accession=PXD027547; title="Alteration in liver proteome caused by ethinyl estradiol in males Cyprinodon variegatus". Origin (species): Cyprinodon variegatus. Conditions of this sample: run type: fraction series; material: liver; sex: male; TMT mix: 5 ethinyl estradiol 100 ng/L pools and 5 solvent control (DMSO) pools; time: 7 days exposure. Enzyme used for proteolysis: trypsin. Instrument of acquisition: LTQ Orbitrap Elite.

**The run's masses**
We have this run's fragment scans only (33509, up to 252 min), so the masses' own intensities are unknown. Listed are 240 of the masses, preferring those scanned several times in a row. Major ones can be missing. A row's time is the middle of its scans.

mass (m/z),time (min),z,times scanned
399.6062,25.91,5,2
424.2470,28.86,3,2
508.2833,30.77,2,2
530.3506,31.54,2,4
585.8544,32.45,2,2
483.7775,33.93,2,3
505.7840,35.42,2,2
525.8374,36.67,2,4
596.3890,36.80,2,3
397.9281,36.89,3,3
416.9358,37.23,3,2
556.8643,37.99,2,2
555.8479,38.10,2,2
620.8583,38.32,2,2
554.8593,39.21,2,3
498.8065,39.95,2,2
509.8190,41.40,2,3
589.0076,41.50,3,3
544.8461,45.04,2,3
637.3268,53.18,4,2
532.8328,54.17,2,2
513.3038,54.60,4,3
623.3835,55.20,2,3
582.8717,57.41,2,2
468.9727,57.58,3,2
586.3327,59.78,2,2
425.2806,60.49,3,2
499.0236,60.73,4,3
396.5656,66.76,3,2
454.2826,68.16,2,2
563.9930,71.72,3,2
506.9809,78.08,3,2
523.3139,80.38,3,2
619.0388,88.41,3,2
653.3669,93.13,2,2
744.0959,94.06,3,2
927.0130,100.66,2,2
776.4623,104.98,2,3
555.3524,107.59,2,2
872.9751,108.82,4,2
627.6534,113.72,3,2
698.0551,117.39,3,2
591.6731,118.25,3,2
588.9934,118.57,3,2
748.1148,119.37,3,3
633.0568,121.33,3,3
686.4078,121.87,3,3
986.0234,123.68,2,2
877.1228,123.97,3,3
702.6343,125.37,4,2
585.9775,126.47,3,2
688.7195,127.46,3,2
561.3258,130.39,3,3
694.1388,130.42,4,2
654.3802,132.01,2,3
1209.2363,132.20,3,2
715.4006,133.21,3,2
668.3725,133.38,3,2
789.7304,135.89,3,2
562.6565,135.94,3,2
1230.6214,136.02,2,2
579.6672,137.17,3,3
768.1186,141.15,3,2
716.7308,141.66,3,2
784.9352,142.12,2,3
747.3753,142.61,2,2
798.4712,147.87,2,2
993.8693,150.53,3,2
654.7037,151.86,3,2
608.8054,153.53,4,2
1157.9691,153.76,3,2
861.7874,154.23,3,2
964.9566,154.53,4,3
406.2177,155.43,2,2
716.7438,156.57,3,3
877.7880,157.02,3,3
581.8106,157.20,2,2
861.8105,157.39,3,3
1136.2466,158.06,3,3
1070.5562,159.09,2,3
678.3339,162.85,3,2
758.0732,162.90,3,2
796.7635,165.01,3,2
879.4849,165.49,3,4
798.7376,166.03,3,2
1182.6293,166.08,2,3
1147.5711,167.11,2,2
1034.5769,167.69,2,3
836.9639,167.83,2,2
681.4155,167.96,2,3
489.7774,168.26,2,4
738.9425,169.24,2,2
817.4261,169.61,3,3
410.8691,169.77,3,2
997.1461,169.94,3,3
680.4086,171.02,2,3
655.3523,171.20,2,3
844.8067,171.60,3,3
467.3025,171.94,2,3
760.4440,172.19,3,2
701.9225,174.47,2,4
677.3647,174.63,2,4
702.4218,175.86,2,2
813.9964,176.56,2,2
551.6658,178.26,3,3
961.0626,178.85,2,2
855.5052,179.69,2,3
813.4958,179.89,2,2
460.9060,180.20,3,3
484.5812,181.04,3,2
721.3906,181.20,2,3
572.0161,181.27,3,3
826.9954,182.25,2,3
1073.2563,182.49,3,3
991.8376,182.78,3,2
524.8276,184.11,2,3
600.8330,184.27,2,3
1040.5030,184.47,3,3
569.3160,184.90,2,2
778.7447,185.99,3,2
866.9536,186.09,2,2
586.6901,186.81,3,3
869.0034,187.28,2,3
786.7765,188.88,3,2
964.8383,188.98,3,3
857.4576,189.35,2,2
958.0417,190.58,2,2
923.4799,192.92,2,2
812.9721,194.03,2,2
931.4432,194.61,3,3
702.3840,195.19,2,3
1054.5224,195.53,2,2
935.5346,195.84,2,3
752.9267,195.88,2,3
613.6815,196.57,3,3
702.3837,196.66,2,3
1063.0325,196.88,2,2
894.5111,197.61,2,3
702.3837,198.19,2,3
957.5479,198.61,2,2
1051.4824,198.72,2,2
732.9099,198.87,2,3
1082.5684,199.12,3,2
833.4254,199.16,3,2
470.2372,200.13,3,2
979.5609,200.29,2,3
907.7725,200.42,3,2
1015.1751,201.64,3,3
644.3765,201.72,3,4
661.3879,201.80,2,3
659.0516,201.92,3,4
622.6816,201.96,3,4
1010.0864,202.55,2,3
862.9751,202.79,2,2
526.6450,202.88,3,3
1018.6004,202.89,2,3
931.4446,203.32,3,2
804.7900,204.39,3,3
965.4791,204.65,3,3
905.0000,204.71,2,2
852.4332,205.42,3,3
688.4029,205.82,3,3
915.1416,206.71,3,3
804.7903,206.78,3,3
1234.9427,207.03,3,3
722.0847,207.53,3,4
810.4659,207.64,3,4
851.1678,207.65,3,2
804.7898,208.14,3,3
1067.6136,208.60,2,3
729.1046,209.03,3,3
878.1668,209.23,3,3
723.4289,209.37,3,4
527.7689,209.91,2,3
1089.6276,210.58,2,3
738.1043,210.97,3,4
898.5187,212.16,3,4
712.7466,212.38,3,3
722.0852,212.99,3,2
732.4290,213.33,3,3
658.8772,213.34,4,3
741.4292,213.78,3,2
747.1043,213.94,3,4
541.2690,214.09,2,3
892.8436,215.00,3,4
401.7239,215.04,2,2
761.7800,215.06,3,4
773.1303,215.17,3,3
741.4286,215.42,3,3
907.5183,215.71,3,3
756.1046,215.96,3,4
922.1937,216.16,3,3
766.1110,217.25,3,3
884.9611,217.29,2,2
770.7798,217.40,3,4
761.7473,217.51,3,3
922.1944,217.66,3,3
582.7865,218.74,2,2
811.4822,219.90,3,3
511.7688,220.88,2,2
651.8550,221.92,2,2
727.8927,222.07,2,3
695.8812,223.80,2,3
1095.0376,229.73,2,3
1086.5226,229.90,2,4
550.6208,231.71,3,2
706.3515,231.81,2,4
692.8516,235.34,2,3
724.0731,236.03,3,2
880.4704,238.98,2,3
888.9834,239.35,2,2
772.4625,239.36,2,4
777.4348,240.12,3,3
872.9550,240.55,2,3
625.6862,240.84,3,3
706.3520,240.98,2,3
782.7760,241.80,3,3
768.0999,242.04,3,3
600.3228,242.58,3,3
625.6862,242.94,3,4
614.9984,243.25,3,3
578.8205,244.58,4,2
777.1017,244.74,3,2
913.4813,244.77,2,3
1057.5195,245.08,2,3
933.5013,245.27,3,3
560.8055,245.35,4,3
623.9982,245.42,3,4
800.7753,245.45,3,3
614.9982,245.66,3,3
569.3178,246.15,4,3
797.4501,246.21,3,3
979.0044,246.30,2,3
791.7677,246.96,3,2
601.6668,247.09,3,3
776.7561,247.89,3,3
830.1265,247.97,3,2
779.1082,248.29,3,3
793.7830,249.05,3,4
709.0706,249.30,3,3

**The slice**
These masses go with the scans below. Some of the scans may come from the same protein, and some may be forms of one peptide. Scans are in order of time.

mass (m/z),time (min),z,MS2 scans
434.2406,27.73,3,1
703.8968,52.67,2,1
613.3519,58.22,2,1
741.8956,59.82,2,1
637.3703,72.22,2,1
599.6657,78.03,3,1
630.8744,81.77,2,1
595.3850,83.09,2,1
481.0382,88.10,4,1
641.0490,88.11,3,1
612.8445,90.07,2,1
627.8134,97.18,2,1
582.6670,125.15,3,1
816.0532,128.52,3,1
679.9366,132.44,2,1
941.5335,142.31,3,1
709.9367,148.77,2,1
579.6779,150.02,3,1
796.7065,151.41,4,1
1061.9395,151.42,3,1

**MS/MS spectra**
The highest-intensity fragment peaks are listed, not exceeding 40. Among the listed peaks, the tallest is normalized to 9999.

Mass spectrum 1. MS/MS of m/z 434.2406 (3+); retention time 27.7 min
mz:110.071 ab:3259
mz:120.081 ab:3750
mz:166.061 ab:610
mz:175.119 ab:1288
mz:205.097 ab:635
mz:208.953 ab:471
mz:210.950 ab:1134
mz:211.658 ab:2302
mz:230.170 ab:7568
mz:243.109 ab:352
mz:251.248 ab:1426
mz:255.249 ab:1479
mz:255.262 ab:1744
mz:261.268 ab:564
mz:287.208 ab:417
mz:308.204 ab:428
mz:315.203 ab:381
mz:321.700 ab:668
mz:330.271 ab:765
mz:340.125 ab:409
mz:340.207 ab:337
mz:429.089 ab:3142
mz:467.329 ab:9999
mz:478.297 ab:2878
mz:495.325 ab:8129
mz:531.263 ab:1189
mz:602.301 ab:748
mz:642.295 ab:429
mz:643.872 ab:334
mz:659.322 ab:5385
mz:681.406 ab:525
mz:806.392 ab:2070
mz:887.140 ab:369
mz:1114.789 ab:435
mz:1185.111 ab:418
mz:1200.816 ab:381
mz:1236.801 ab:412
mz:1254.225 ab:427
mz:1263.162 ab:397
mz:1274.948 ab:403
Peak assignments:
- y_1, 175.119
- y_5, 531.263
- y_6, 602.301
- y_7, 659.322
- y_8, 806.392
- b_2, 495.325
- b_3++, 321.700
- y_7-NH3, 642.295
- b_2-NH3, 478.297
- b_4-H2O, 681.406
- a_1, 330.271
- a_2, 467.329
- internal-FG, 205.097
- internal-NQ, 243.109
- Imm-H, 110.071
- Imm-F, 120.081
- tag ion, 230.170
ID: K[TMT6plex]HFGAGGNQR - very likely

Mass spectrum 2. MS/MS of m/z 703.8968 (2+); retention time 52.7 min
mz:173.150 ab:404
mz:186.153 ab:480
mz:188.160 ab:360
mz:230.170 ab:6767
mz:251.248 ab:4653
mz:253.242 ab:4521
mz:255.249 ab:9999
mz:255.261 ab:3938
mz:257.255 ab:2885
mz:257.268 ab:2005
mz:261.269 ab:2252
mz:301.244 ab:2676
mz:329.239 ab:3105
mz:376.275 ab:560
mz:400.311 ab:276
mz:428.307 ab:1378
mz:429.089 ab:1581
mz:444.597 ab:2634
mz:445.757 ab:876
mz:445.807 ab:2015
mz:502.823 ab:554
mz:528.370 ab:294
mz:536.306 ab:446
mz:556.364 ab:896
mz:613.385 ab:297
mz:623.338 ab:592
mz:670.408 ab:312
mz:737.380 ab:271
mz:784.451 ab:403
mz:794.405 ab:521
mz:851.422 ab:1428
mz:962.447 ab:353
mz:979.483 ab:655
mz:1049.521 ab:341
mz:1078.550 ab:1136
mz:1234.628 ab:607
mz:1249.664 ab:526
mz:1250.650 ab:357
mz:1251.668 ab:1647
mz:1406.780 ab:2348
Peak assignments:
- y_1, 376.275
- y_2, 536.306
- y_3, 623.338
- y_4, 737.380
- y_5, 794.405
- y_6, 851.422
- y_7, 979.483
- y_8, 1078.550
- b_1, 329.239
- b_2, 428.307
- b_3, 556.364
- b_4, 613.385
- b_5, 670.408
- b_6, 784.451
- y_7-NH3, 962.447
- a_1, 301.244
- a_2, 400.311
- a_3, 528.370
- precursor, 1406.780
- tag ion, 230.170
ID: [TMT6plex]-VVQGGNSC[Carbamidomethyl]K[TMT6plex] - near certain

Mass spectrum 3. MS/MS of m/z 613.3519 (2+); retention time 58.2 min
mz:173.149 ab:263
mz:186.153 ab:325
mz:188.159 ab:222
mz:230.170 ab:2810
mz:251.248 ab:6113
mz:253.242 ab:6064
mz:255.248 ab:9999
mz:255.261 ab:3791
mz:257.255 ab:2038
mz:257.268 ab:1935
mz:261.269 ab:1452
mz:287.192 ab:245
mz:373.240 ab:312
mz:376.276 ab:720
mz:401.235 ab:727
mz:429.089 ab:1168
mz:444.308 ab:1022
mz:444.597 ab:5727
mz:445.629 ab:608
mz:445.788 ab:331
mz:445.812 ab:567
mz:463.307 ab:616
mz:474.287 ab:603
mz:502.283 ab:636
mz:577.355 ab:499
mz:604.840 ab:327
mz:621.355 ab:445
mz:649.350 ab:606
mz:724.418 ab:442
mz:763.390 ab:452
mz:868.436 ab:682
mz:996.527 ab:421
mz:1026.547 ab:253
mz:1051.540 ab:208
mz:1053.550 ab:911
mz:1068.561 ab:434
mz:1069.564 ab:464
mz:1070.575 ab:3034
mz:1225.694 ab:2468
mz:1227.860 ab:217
Peak assignments:
- y_1, 376.276
- y_2, 463.307
- y_3, 577.355
- y_4, 724.418
- b_1, 287.192
- b_2, 401.235
- b_3, 502.283
- b_4, 649.350
- b_5, 763.390
- a_2, 373.240
- a_3, 474.287
- a_4, 621.355
- precursor-NH3++, 604.840
- precursor, 1225.694
- tag ion, 230.170
ID: [TMT6plex]-GNTFNSK[TMT6plex] - very likely

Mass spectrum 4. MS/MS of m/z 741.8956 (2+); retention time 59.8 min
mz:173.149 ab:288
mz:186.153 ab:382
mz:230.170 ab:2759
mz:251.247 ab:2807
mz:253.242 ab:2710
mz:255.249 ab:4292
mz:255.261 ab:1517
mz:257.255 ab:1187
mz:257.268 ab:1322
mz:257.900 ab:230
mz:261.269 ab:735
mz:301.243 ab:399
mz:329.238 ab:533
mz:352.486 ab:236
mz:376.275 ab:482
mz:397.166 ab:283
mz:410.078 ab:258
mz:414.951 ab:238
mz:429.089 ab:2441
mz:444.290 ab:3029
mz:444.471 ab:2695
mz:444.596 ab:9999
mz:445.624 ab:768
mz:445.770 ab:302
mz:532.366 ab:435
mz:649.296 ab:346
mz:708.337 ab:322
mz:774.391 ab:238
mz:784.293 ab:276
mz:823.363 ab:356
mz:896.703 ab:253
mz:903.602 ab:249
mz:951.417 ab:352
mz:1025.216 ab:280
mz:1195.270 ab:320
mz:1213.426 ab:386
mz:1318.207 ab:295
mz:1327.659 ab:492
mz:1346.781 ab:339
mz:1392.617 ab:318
Peak assignments:
- y_1, 376.275
- y_3, 532.366
- b_1, 329.238
- b_3, 649.296
- b_5, 823.363
- b_6, 951.417
- a_1, 301.243
- tag ion, 230.170
ID: [TMT6plex]-VC[Carbamidomethyl]C[Carbamidomethyl]SSQGVK[TMT6plex] - very likely

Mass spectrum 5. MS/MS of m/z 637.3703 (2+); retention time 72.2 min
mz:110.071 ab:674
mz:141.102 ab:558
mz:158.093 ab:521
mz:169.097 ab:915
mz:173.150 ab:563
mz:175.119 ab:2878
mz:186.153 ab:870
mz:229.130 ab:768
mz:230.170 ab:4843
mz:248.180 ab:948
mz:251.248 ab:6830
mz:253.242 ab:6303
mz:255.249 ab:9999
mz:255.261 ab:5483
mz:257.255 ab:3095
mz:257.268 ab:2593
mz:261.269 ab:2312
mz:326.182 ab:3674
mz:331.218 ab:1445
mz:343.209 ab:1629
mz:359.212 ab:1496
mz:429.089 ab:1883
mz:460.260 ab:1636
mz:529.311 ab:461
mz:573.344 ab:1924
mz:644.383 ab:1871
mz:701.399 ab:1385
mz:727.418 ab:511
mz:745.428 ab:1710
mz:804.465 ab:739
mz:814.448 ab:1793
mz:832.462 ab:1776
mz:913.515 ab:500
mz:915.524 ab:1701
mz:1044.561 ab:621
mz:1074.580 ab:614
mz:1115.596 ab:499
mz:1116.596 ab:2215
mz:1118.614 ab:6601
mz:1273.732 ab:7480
Peak assignments:
- y_1, 175.119
- y_3, 343.209
- y_5, 529.311
- y_7, 701.399
- y_9, 915.524
- b_1, 359.212
- b_2, 460.260
- b_3, 573.344
- b_4, 644.383
- b_5, 745.428
- b_6, 832.462
- y_1-NH3, 158.093
- y_2-NH3, 229.130
- y_3-NH3, 326.182
- b_5-H2O, 727.418
- b_6-H2O, 814.448
- b_7-H2O, 913.515
- a_1, 331.218
- a_6, 804.465
- precursor, 1273.732
- tag ion, 230.170
ID: [TMT6plex]-ETLATSVPAR - near certain

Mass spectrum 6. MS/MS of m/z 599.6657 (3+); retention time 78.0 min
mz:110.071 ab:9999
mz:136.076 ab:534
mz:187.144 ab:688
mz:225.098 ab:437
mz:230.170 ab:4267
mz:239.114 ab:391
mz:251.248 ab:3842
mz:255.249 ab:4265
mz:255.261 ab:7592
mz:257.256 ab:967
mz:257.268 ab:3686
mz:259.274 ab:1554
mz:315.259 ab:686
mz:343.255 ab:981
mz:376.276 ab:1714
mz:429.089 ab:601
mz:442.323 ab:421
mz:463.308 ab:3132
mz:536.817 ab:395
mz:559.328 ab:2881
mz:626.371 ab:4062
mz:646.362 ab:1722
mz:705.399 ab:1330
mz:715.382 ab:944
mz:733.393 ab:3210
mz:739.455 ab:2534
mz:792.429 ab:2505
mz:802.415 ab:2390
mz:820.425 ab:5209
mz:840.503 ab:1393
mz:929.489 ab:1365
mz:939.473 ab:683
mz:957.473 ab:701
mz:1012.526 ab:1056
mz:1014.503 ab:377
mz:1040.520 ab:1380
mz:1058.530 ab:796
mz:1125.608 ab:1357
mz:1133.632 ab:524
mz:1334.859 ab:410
Peak assignments:
- y_1, 376.276
- y_2, 463.308
- y_3, 626.371
- y_4, 739.455
- y_5, 840.503
- b_1, 343.255
- b_3, 559.328
- b_4, 646.362
- b_5, 733.393
- b_6, 820.425
- b_8, 1058.530
- b_5-H2O, 715.382
- b_6-H2O, 802.415
- b_7-H2O, 939.473
- b_8-H2O, 1040.520
- a_1, 315.259
- a_5, 705.399
- a_6, 792.429
- internal-SH, 225.098
- internal-HT, 239.114
- Imm-H, 110.071
- Imm-Y, 136.076
- tag ion, 230.170
ID: [TMT6plex]-ITDSSSHTLYSK[TMT6plex] - near certain

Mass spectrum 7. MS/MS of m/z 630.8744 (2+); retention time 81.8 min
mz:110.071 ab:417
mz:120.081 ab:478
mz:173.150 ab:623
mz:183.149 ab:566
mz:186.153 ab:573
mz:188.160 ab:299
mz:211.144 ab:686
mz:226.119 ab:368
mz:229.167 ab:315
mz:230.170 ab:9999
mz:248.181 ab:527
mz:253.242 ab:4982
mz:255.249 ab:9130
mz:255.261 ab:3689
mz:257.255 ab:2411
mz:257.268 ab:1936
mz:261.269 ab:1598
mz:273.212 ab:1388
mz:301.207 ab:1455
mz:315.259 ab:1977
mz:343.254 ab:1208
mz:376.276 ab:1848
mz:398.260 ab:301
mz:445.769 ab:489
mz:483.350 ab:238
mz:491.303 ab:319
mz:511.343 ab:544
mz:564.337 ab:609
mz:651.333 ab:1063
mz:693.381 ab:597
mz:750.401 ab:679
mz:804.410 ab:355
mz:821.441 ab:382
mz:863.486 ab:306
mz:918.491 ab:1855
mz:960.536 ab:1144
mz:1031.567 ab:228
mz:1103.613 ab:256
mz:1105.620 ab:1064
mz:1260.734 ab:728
Peak assignments:
- y_1, 376.276
- y_3, 564.337
- y_4, 693.381
- y_5, 821.441
- y_6, 918.491
- b_1, 343.254
- y_5-NH3, 804.410
- a_1, 315.259
- precursor, 1260.734
- tag ion, 230.170
ID: [TMT6plex]-IPQEGMK[TMT6plex] - very likely

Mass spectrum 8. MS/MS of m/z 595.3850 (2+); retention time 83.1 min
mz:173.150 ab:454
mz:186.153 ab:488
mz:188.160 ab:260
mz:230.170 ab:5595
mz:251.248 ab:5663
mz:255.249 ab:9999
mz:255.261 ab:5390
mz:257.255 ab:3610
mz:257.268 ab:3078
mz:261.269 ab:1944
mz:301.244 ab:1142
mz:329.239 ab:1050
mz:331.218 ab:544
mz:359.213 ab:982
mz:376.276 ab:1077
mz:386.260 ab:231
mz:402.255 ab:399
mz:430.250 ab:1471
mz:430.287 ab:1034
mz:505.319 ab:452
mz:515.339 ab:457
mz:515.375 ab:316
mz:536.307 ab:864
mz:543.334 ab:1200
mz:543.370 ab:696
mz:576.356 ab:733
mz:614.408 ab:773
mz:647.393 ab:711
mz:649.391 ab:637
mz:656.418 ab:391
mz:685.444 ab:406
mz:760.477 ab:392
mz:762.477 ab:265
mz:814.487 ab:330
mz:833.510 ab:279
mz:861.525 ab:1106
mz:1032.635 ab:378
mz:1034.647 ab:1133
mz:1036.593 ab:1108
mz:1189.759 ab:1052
Peak assignments:
- y_1, 376.276
- y_2, 505.319
- y_3, 576.356
- y_4, 647.393
- y_5, 760.477
- y_6, 861.525
- b_1, 329.239
- b_2, 430.287
- b_3, 543.370
- b_4, 614.408
- b_5, 685.444
- b_6, 814.487
- a_1, 301.244
- a_3, 515.375
- precursor, 1189.759
- tag ion, 230.170
ID: [TMT6plex]-VTLAAEK[TMT6plex] - near certain

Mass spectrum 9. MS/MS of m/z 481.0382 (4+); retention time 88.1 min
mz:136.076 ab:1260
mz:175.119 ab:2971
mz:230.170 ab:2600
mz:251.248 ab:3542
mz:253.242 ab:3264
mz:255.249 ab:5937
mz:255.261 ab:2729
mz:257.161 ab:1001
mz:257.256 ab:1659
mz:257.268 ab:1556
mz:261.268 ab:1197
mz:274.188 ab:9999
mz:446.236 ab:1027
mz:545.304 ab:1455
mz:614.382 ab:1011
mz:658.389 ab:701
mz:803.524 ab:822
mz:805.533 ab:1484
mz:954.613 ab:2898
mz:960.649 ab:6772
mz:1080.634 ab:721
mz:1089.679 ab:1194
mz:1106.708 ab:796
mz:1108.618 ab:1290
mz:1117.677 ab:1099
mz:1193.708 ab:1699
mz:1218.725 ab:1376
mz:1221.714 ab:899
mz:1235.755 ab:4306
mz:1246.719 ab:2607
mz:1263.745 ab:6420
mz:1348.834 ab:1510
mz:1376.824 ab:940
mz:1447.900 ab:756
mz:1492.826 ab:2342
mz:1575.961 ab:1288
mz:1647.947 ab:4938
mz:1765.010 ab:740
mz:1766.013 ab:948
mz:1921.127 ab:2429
Peak assignments:
- y_1, 175.119
- y_2, 274.188
- y_4, 446.236
- y_5, 545.304
- y_6, 658.389
- b_3, 614.382
- b_6, 1263.745
- b_7, 1376.824
- b_10, 1647.947
- y_2-NH3, 257.161
- b_4-NH3, 954.613
- b_5-NH3, 1117.677
- b_6-NH3, 1246.719
- a_6, 1235.755
- a_7, 1348.834
- precursor, 1921.127
- Imm-Y, 136.076
- tag ion, 230.170
ID: [TMT6plex]-LRDK[TMT6plex]YEIVGDVR - near certain

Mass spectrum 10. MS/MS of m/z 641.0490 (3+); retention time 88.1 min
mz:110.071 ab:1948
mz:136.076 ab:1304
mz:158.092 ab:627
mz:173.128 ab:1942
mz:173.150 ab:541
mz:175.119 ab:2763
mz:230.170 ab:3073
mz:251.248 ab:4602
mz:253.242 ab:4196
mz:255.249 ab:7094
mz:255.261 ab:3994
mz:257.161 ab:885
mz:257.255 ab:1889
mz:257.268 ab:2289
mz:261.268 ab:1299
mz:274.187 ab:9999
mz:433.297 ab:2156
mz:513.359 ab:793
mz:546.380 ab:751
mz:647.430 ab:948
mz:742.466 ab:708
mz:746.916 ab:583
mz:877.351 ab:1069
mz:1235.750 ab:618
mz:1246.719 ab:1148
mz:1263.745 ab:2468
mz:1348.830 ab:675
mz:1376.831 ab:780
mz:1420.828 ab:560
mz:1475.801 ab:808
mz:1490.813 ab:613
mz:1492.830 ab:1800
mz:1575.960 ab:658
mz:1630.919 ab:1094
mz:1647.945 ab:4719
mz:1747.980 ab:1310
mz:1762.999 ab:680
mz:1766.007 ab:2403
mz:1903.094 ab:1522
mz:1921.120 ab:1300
The same neutral mass as scan 9, at another charge and at about the same time. The peaks in common include scan 9's b_6, b_7, b_10, y_1 and y_2.
Peak assignments:
- y_1, 175.119
- y_2, 274.187
- b_6, 1263.745
- b_7, 1376.831
- b_10, 1647.945
- y_1-NH3, 158.092
- y_2-NH3, 257.161
- b_6-NH3, 1246.719
- b_10-NH3, 1630.919
- a_6, 1235.750
- a_7, 1348.830
- precursor, 1921.120
- Imm-Y, 136.076
- tag ion, 230.170
ID: [TMT6plex]-LRDK[TMT6plex]YEIVGDVR - very likely

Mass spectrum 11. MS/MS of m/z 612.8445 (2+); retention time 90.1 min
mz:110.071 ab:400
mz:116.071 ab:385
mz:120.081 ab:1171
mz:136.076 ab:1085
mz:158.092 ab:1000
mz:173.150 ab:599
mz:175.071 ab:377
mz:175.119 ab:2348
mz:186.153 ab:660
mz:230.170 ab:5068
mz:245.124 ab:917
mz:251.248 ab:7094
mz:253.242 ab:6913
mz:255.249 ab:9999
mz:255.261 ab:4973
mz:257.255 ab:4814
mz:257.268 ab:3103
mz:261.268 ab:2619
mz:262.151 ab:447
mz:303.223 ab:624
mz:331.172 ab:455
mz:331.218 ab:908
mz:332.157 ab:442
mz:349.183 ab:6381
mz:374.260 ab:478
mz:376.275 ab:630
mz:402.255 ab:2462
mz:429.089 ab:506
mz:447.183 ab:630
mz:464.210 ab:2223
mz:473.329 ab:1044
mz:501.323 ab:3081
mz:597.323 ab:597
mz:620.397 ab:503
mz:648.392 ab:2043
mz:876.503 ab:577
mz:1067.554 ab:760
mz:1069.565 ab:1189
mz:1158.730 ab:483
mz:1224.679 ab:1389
Peak assignments:
- y_1, 175.119
- y_2, 262.151
- y_3, 349.183
- y_4, 464.210
- b_1, 331.218
- b_2, 402.255
- b_3, 501.323
- b_4, 648.392
- b_6, 876.503
- y_1-NH3, 158.092
- y_2-NH3, 245.124
- y_3-H2O, 331.172
- y_3-NH3, 332.157
- y_4-NH3, 447.183
- a_1, 303.223
- a_2, 374.260
- a_3, 473.329
- a_4, 620.397
- precursor, 1224.679
- Imm-F, 120.081
- tag ion, 230.170
ID: [TMT6plex]-TAVFIN[Deamidated]SSR - near certain

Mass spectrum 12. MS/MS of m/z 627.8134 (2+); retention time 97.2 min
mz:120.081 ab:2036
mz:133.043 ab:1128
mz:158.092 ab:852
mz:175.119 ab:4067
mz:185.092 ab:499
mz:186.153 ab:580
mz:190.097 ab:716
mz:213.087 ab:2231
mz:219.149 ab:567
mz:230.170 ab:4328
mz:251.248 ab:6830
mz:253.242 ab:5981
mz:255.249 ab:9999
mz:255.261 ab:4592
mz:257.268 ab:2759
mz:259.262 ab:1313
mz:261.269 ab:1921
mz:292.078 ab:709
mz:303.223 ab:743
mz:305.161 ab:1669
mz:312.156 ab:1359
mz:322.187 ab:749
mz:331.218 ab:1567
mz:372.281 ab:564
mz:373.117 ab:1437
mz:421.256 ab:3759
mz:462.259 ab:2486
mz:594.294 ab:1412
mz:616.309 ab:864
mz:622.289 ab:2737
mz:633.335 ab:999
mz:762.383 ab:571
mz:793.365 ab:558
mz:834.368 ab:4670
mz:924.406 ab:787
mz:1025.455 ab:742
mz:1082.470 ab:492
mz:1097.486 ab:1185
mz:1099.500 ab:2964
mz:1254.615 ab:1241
Peak assignments:
- y_1, 175.119
- y_2, 322.187
- y_3, 421.256
- y_5, 633.335
- y_6, 793.365
- y_7, 924.406
- b_1, 331.218
- b_2, 462.259
- b_3, 622.289
- b_5, 834.368
- y_1-NH3, 158.092
- y_2-NH3, 305.161
- y_5-NH3, 616.309
- a_1, 303.223
- a_3, 594.294
- precursor, 1254.615
- internal-PDV, 312.156
- internal-C[Carbamidomethyl]PD, 373.117
- Imm-F, 120.081
- Imm-C(cam), 133.043
- tag ion, 230.170
ID: [TMT6plex]-TMC[Carbamidomethyl]PDVFR - near certain

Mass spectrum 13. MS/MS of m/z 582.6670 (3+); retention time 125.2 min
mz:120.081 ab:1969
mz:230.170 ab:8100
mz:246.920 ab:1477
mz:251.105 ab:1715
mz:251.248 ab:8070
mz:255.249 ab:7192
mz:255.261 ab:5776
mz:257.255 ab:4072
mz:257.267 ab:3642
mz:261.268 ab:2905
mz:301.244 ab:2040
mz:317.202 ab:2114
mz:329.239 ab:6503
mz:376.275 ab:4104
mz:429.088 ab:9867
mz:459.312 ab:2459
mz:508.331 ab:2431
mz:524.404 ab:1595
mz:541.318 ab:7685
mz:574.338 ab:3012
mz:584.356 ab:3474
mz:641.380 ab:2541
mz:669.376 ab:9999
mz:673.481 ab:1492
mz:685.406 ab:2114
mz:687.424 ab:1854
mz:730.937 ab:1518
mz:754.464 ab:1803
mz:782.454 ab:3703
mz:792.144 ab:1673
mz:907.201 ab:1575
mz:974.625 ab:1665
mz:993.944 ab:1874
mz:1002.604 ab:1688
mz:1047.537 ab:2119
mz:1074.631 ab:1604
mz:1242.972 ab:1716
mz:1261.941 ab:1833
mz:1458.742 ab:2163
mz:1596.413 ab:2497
Peak assignments:
- y_1, 376.275
- b_1, 329.239
- b_3, 541.318
- b_4, 669.376
- b_5, 782.454
- y_2-CH4SO, 459.312
- y_3-CH4SO, 574.338
- y_4-CH4SO, 687.424
- a_1, 301.244
- a_4, 641.380
- a_5, 754.464
- tag ion, 230.170
ID: [TMT6plex]-VPDQLVNLDM[Oxidation]K[TMT6plex] - very likely

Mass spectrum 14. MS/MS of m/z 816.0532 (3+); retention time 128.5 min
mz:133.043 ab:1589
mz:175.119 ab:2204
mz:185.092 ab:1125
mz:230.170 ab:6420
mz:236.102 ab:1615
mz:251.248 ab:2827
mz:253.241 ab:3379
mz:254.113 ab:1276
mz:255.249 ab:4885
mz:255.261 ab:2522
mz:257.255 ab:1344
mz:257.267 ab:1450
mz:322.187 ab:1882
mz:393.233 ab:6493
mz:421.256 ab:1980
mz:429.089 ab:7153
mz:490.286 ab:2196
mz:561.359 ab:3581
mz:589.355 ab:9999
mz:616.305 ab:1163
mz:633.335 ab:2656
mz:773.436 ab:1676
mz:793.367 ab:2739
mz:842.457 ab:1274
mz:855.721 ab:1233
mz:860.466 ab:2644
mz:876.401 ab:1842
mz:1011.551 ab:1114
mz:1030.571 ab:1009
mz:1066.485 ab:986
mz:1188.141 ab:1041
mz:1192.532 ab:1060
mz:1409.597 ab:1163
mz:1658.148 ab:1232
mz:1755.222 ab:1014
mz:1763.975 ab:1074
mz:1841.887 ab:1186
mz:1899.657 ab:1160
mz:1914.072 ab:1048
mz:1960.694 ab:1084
Relative to scan 12, the neutral mass is about 1191.53 Da heavier. The peaks in common include that scan's y_1, y_2, y_3, y_5 and y_6.
Peak assignments:
- y_1, 175.119
- y_2, 322.187
- y_3, 421.256
- y_5, 633.335
- y_6, 793.367
- b_1, 393.233
- b_2, 490.286
- b_3, 589.355
- b_5, 773.436
- b_6, 860.466
- b_8, 1030.571
- y_5-NH3, 616.305
- y_7-CH4SO, 876.401
- y_12-CH4SO, 1409.597
- b_6-H2O, 842.457
- a_3, 561.359
- internal-PS, 185.092
- Imm-C(cam), 133.043
- tag ion, 230.170
ID: [TMT6plex]-YPVPSSLGC[Carbamidomethyl]TNTM[Oxidation]C[Carbamidomethyl]PDVFR - near certain

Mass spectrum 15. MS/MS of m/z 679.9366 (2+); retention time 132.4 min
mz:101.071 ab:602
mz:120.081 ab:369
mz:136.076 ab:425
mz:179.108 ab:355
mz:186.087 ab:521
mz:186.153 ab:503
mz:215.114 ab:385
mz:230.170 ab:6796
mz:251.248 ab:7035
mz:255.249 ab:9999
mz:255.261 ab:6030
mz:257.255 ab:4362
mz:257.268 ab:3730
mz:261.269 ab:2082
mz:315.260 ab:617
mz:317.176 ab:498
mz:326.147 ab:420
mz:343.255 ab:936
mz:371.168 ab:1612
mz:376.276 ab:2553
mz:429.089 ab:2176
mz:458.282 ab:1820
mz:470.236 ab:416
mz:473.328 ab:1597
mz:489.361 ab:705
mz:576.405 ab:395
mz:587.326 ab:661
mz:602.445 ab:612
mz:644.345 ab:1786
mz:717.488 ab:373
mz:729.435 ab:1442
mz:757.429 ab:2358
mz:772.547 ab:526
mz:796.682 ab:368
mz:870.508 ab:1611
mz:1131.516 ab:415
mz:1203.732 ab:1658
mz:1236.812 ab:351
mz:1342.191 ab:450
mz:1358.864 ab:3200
Peak assignments:
- y_1, 376.276
- y_2, 489.361
- y_3, 602.445
- y_5, 772.547
- b_1, 343.255
- b_2, 458.282
- b_3, 587.326
- b_4, 644.345
- b_5, 757.429
- b_6, 870.508
- a_1, 315.260
- a_5, 729.435
- precursor, 1358.864
- tag ion, 230.170
ID: [TMT6plex]-LDEGILLK[TMT6plex] - near certain

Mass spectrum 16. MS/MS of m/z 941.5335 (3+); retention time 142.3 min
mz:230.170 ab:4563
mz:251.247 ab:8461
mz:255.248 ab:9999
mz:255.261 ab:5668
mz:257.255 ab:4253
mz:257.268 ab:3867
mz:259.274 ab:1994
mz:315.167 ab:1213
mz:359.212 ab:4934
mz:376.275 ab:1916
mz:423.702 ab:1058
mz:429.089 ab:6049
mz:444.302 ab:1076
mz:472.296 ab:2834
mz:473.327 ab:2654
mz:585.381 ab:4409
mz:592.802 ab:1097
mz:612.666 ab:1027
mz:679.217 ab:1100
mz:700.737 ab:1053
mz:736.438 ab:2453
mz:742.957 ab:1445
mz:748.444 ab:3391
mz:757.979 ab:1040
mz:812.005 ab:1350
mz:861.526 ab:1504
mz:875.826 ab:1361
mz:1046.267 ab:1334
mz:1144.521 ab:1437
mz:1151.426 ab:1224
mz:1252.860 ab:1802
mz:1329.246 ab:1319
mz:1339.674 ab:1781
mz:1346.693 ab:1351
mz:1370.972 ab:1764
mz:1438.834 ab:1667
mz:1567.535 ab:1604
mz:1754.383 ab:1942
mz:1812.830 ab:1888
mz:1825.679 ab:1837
Peak assignments:
- y_1, 376.275
- y_2, 473.327
- y_9++, 742.957
- b_1, 359.212
- b_2, 472.296
- b_3, 585.381
- b_4, 748.444
- b_5, 861.526
- a_2, 444.302
- tag ion, 230.170
ID: [TMT6plex]-EIIYLC[Carbamidomethyl]STEPTDLK[TMT6plex]DLPK[TMT6plex] - very likely

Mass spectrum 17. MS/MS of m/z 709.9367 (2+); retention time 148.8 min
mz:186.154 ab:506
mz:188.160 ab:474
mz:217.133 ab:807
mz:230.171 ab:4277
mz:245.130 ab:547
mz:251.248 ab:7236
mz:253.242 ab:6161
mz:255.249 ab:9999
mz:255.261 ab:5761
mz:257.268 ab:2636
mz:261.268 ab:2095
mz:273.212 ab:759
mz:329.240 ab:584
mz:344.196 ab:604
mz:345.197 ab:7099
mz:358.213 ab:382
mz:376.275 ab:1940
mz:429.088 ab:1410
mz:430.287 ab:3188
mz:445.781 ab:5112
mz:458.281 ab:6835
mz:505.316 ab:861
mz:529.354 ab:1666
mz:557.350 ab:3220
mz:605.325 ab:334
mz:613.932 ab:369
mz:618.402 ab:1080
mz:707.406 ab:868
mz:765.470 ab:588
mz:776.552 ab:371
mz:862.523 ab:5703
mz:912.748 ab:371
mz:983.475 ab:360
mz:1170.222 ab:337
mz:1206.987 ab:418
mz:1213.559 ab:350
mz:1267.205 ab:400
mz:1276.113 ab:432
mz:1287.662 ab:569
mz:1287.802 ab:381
Peak assignments:
- y_1, 376.275
- y_2, 505.316
- y_3, 618.402
- y_4, 765.470
- y_5, 862.523
- b_1, 345.197
- b_2, 458.281
- b_3, 557.350
- a_2, 430.287
- a_3, 529.354
- internal-VPF, 344.196
- internal-PFL, 358.213
- tag ion, 230.171
ID: [TMT6plex]-DLVPFLEK[TMT6plex] - near certain

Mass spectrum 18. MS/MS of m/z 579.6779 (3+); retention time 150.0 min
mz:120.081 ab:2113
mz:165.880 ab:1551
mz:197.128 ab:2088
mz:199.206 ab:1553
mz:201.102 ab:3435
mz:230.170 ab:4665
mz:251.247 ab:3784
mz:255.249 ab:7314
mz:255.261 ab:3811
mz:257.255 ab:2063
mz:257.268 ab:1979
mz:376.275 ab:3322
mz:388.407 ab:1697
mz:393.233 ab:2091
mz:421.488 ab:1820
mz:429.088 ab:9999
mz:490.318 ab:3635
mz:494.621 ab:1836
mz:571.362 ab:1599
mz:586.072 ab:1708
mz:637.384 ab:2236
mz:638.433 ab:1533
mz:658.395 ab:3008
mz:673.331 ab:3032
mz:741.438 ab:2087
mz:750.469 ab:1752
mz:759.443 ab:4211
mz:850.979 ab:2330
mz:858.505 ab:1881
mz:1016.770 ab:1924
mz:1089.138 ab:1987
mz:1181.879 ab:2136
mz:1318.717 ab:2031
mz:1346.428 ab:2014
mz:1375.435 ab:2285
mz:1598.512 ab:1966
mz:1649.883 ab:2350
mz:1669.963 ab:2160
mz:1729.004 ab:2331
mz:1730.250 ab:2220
Peak assignments:
- y_1, 376.275
- y_2, 490.318
- y_3, 637.384
- y_4, 750.469
- b_3, 571.362
- b_4, 658.395
- b_5, 759.443
- b_6, 858.505
- b_5-H2O, 741.438
- Imm-F, 120.081
- tag ion, 230.170
ID: [TMT6plex]-VLESTVEIFNK[TMT6plex] - near certain

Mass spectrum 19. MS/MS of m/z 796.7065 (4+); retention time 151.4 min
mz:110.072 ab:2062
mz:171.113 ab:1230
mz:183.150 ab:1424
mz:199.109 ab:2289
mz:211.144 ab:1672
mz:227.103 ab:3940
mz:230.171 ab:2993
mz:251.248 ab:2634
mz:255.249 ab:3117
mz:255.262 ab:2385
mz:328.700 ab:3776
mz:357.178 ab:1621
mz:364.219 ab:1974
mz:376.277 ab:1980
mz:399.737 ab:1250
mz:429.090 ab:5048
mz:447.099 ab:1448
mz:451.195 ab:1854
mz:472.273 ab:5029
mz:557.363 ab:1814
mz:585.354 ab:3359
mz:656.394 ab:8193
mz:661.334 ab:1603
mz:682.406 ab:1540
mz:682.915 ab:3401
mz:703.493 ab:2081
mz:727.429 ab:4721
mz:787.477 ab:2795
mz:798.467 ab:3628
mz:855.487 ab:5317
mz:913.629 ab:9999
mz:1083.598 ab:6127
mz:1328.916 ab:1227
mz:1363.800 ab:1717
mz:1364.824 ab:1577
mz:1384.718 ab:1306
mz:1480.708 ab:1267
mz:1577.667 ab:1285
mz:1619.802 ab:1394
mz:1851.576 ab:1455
Peak assignments:
- y_1, 376.277
- y_4, 703.493
- y_6, 913.629
- y_10, 1363.800
- y_10++, 682.406
- y_12++, 787.477
- b_3, 472.273
- b_4, 585.354
- b_5, 656.394
- b_6, 727.429
- b_7, 798.467
- b_8, 855.487
- b_10, 1083.598
- a_4, 557.363
- internal-GL, 171.113
- internal-PL-CO, 183.150
- internal-TP, 199.109
- internal-PL, 211.144
- internal-PE, 227.103
- internal-AGLD, 357.178
- internal-PTDH, 451.195
- internal-PLPTDH, 661.334
- Imm-H, 110.072
- tag ion, 230.171
ID: [TMT6plex]-GGQIAAAGLDVTTPEPLPTDHPLLTLK[TMT6plex] - very likely

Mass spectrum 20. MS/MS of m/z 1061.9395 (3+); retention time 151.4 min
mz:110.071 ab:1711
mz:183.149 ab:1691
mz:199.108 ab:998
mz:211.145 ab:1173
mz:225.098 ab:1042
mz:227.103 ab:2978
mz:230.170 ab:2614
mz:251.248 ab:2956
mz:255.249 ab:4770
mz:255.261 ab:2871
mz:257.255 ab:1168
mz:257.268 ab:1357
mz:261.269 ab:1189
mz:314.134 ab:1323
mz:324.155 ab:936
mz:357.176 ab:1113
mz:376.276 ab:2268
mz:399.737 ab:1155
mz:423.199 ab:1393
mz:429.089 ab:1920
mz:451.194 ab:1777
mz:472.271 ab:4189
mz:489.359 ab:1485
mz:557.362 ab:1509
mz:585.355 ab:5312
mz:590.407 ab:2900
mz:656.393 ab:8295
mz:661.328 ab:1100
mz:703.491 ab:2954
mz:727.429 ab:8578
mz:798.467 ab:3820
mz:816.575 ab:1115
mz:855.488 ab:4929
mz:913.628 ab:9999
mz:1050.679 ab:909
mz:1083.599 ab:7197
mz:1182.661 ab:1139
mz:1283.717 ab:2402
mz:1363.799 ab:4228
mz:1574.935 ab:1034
Same neutral mass as scan 19, at another charge and at about the same time. Shared peaks include scan 19's b_5, b_6, b_7, b_8, b_10, y_1, y_4 and y_6.
Peak assignments:
- y_1, 376.276
- y_2, 489.359
- y_3, 590.407
- y_4, 703.491
- y_5, 816.575
- y_6, 913.628
- y_7, 1050.679
- b_3, 472.271
- b_4, 585.355
- b_5, 656.393
- b_6, 727.429
- b_7, 798.467
- b_8, 855.488
- b_10, 1083.599
- b_11, 1182.661
- b_12, 1283.717
- a_4, 557.362
- internal-PL-CO, 183.149
- internal-TP, 199.108
- internal-PL, 211.145
- internal-PE, 227.103
- internal-PTD, 314.134
- internal-PEP, 324.155
- internal-AGLD, 357.176
- internal-PTDH, 451.194
- internal-PLPTDH, 661.328
- Imm-H, 110.071
- tag ion, 230.170
ID: [TMT6plex]-GGQIAAAGLDVTTPEPLPTDHPLLTLK[TMT6plex] - near certain

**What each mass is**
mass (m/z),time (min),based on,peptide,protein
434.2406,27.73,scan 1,K[TMT6plex]HFGAGGNQR,Vacuolar protein sorting-associated protein 35 (A0A3Q2EAN4)
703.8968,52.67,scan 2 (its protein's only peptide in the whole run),[TMT6plex]-VVQGGNSC[Carbamidomethyl]K[TMT6plex],Ig-like domain-containing protein (A0A3Q2DJD5) (rests on one peptide)
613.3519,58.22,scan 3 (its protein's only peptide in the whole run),[TMT6plex]-GNTFNSK[TMT6plex],Alpha-2-macroglobulin-P-like (A0A3Q2EBV8) (rests on one peptide)
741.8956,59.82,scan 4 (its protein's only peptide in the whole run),[TMT6plex]-VC[Carbamidomethyl]C[Carbamidomethyl]SSQGVK[TMT6plex],Methenyltetrahydrofolate synthase domain-containing protein (A0A3Q2DEF2) (rests on one peptide)
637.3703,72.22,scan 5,[TMT6plex]-ETLATSVPAR,"Alanine--glyoxylate aminotransferase 2, mitochondrial (A0A3Q2D6X2)"
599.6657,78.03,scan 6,[TMT6plex]-ITDSSSHTLYSK[TMT6plex],Transmembrane p24 trafficking protein 10 (A0A3Q2DK04)
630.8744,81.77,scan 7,[TMT6plex]-IPQEGMK[TMT6plex],Glyoxylate reductase/hydroxypyruvate reductase (A0A3Q2E2E1)
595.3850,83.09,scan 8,[TMT6plex]-VTLAAEK[TMT6plex],"Alanine--glyoxylate aminotransferase 2, mitochondrial (A0A3Q2D6X2)"
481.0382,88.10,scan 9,[TMT6plex]-LRDK[TMT6plex]YEIVGDVR,"Alanine--glyoxylate aminotransferase 2, mitochondrial (A0A3Q2D6X2)"
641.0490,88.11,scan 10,[TMT6plex]-LRDK[TMT6plex]YEIVGDVR,"Alanine--glyoxylate aminotransferase 2, mitochondrial (A0A3Q2D6X2)"
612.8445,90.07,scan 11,[TMT6plex]-TAVFIN[Deamidated]SSR,Glyoxylate reductase/hydroxypyruvate reductase (A0A3Q2E2E1)
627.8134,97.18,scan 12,[TMT6plex]-TMC[Carbamidomethyl]PDVFR,"Alanine--glyoxylate aminotransferase 2, mitochondrial (A0A3Q2D6X2)"
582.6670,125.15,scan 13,[TMT6plex]-VPDQLVNLDM[Oxidation]K[TMT6plex],Transmembrane p24 trafficking protein 10 (A0A3Q2DK04)
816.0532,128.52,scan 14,[TMT6plex]-YPVPSSLGC[Carbamidomethyl]TNTM[Oxidation]C[Carbamidomethyl]PDVFR,"Alanine--glyoxylate aminotransferase 2, mitochondrial (A0A3Q2D6X2)"
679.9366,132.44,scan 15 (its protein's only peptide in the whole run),[TMT6plex]-LDEGILLK[TMT6plex],Hexokinase-2 (A0A3Q2C8K0) (rests on one peptide)
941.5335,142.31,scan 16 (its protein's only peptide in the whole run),[TMT6plex]-EIIYLC[Carbamidomethyl]STEPTDLK[TMT6plex]DLPK[TMT6plex],Twinfilin-1 (A0A3Q2CA76) (rests on one peptide)
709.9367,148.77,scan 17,[TMT6plex]-DLVPFLEK[TMT6plex],U5 small nuclear ribonucleoprotein 200 kDa helicase (A0A3Q2D8B3)
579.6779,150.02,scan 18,[TMT6plex]-VLESTVEIFNK[TMT6plex],Vacuolar protein sorting-associated protein 35 (A0A3Q2EAN4)
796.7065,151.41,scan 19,[TMT6plex]-GGQIAAAGLDVTTPEPLPTDHPLLTLK[TMT6plex],Glyoxylate reductase/hydroxypyruvate reductase (A0A3Q2E2E1)
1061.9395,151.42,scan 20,[TMT6plex]-GGQIAAAGLDVTTPEPLPTDHPLLTLK[TMT6plex],Glyoxylate reductase/hydroxypyruvate reductase (A0A3Q2E2E1)

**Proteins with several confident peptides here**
- Scans 1 and 18: 2 peptides of Vacuolar protein sorting-associated protein 35 (A0A3Q2EAN4). These scans cover residues 345-355 and 488-497 of its 769 residues.
- Scans 5, 8, 9, 10, 12 and 14: 5 peptides of Alanine--glyoxylate aminotransferase 2, mitochondrial (A0A3Q2D6X2). These scans cover residues 129-135, 221-239, 277-286 and 426-437 of its 517 residues.
- Scans 6 and 13: 2 peptides of Transmembrane p24 trafficking protein 10 (A0A3Q2DK04). These scans cover residues 63-74 and 107-117 of its 209 residues.
- Scans 7, 11, 19 and 20: 3 peptides of Glyoxylate reductase/hydroxypyruvate reductase (A0A3Q2E2E1). These scans cover residues 16-22, 238-246 and 261-287 of its 329 residues.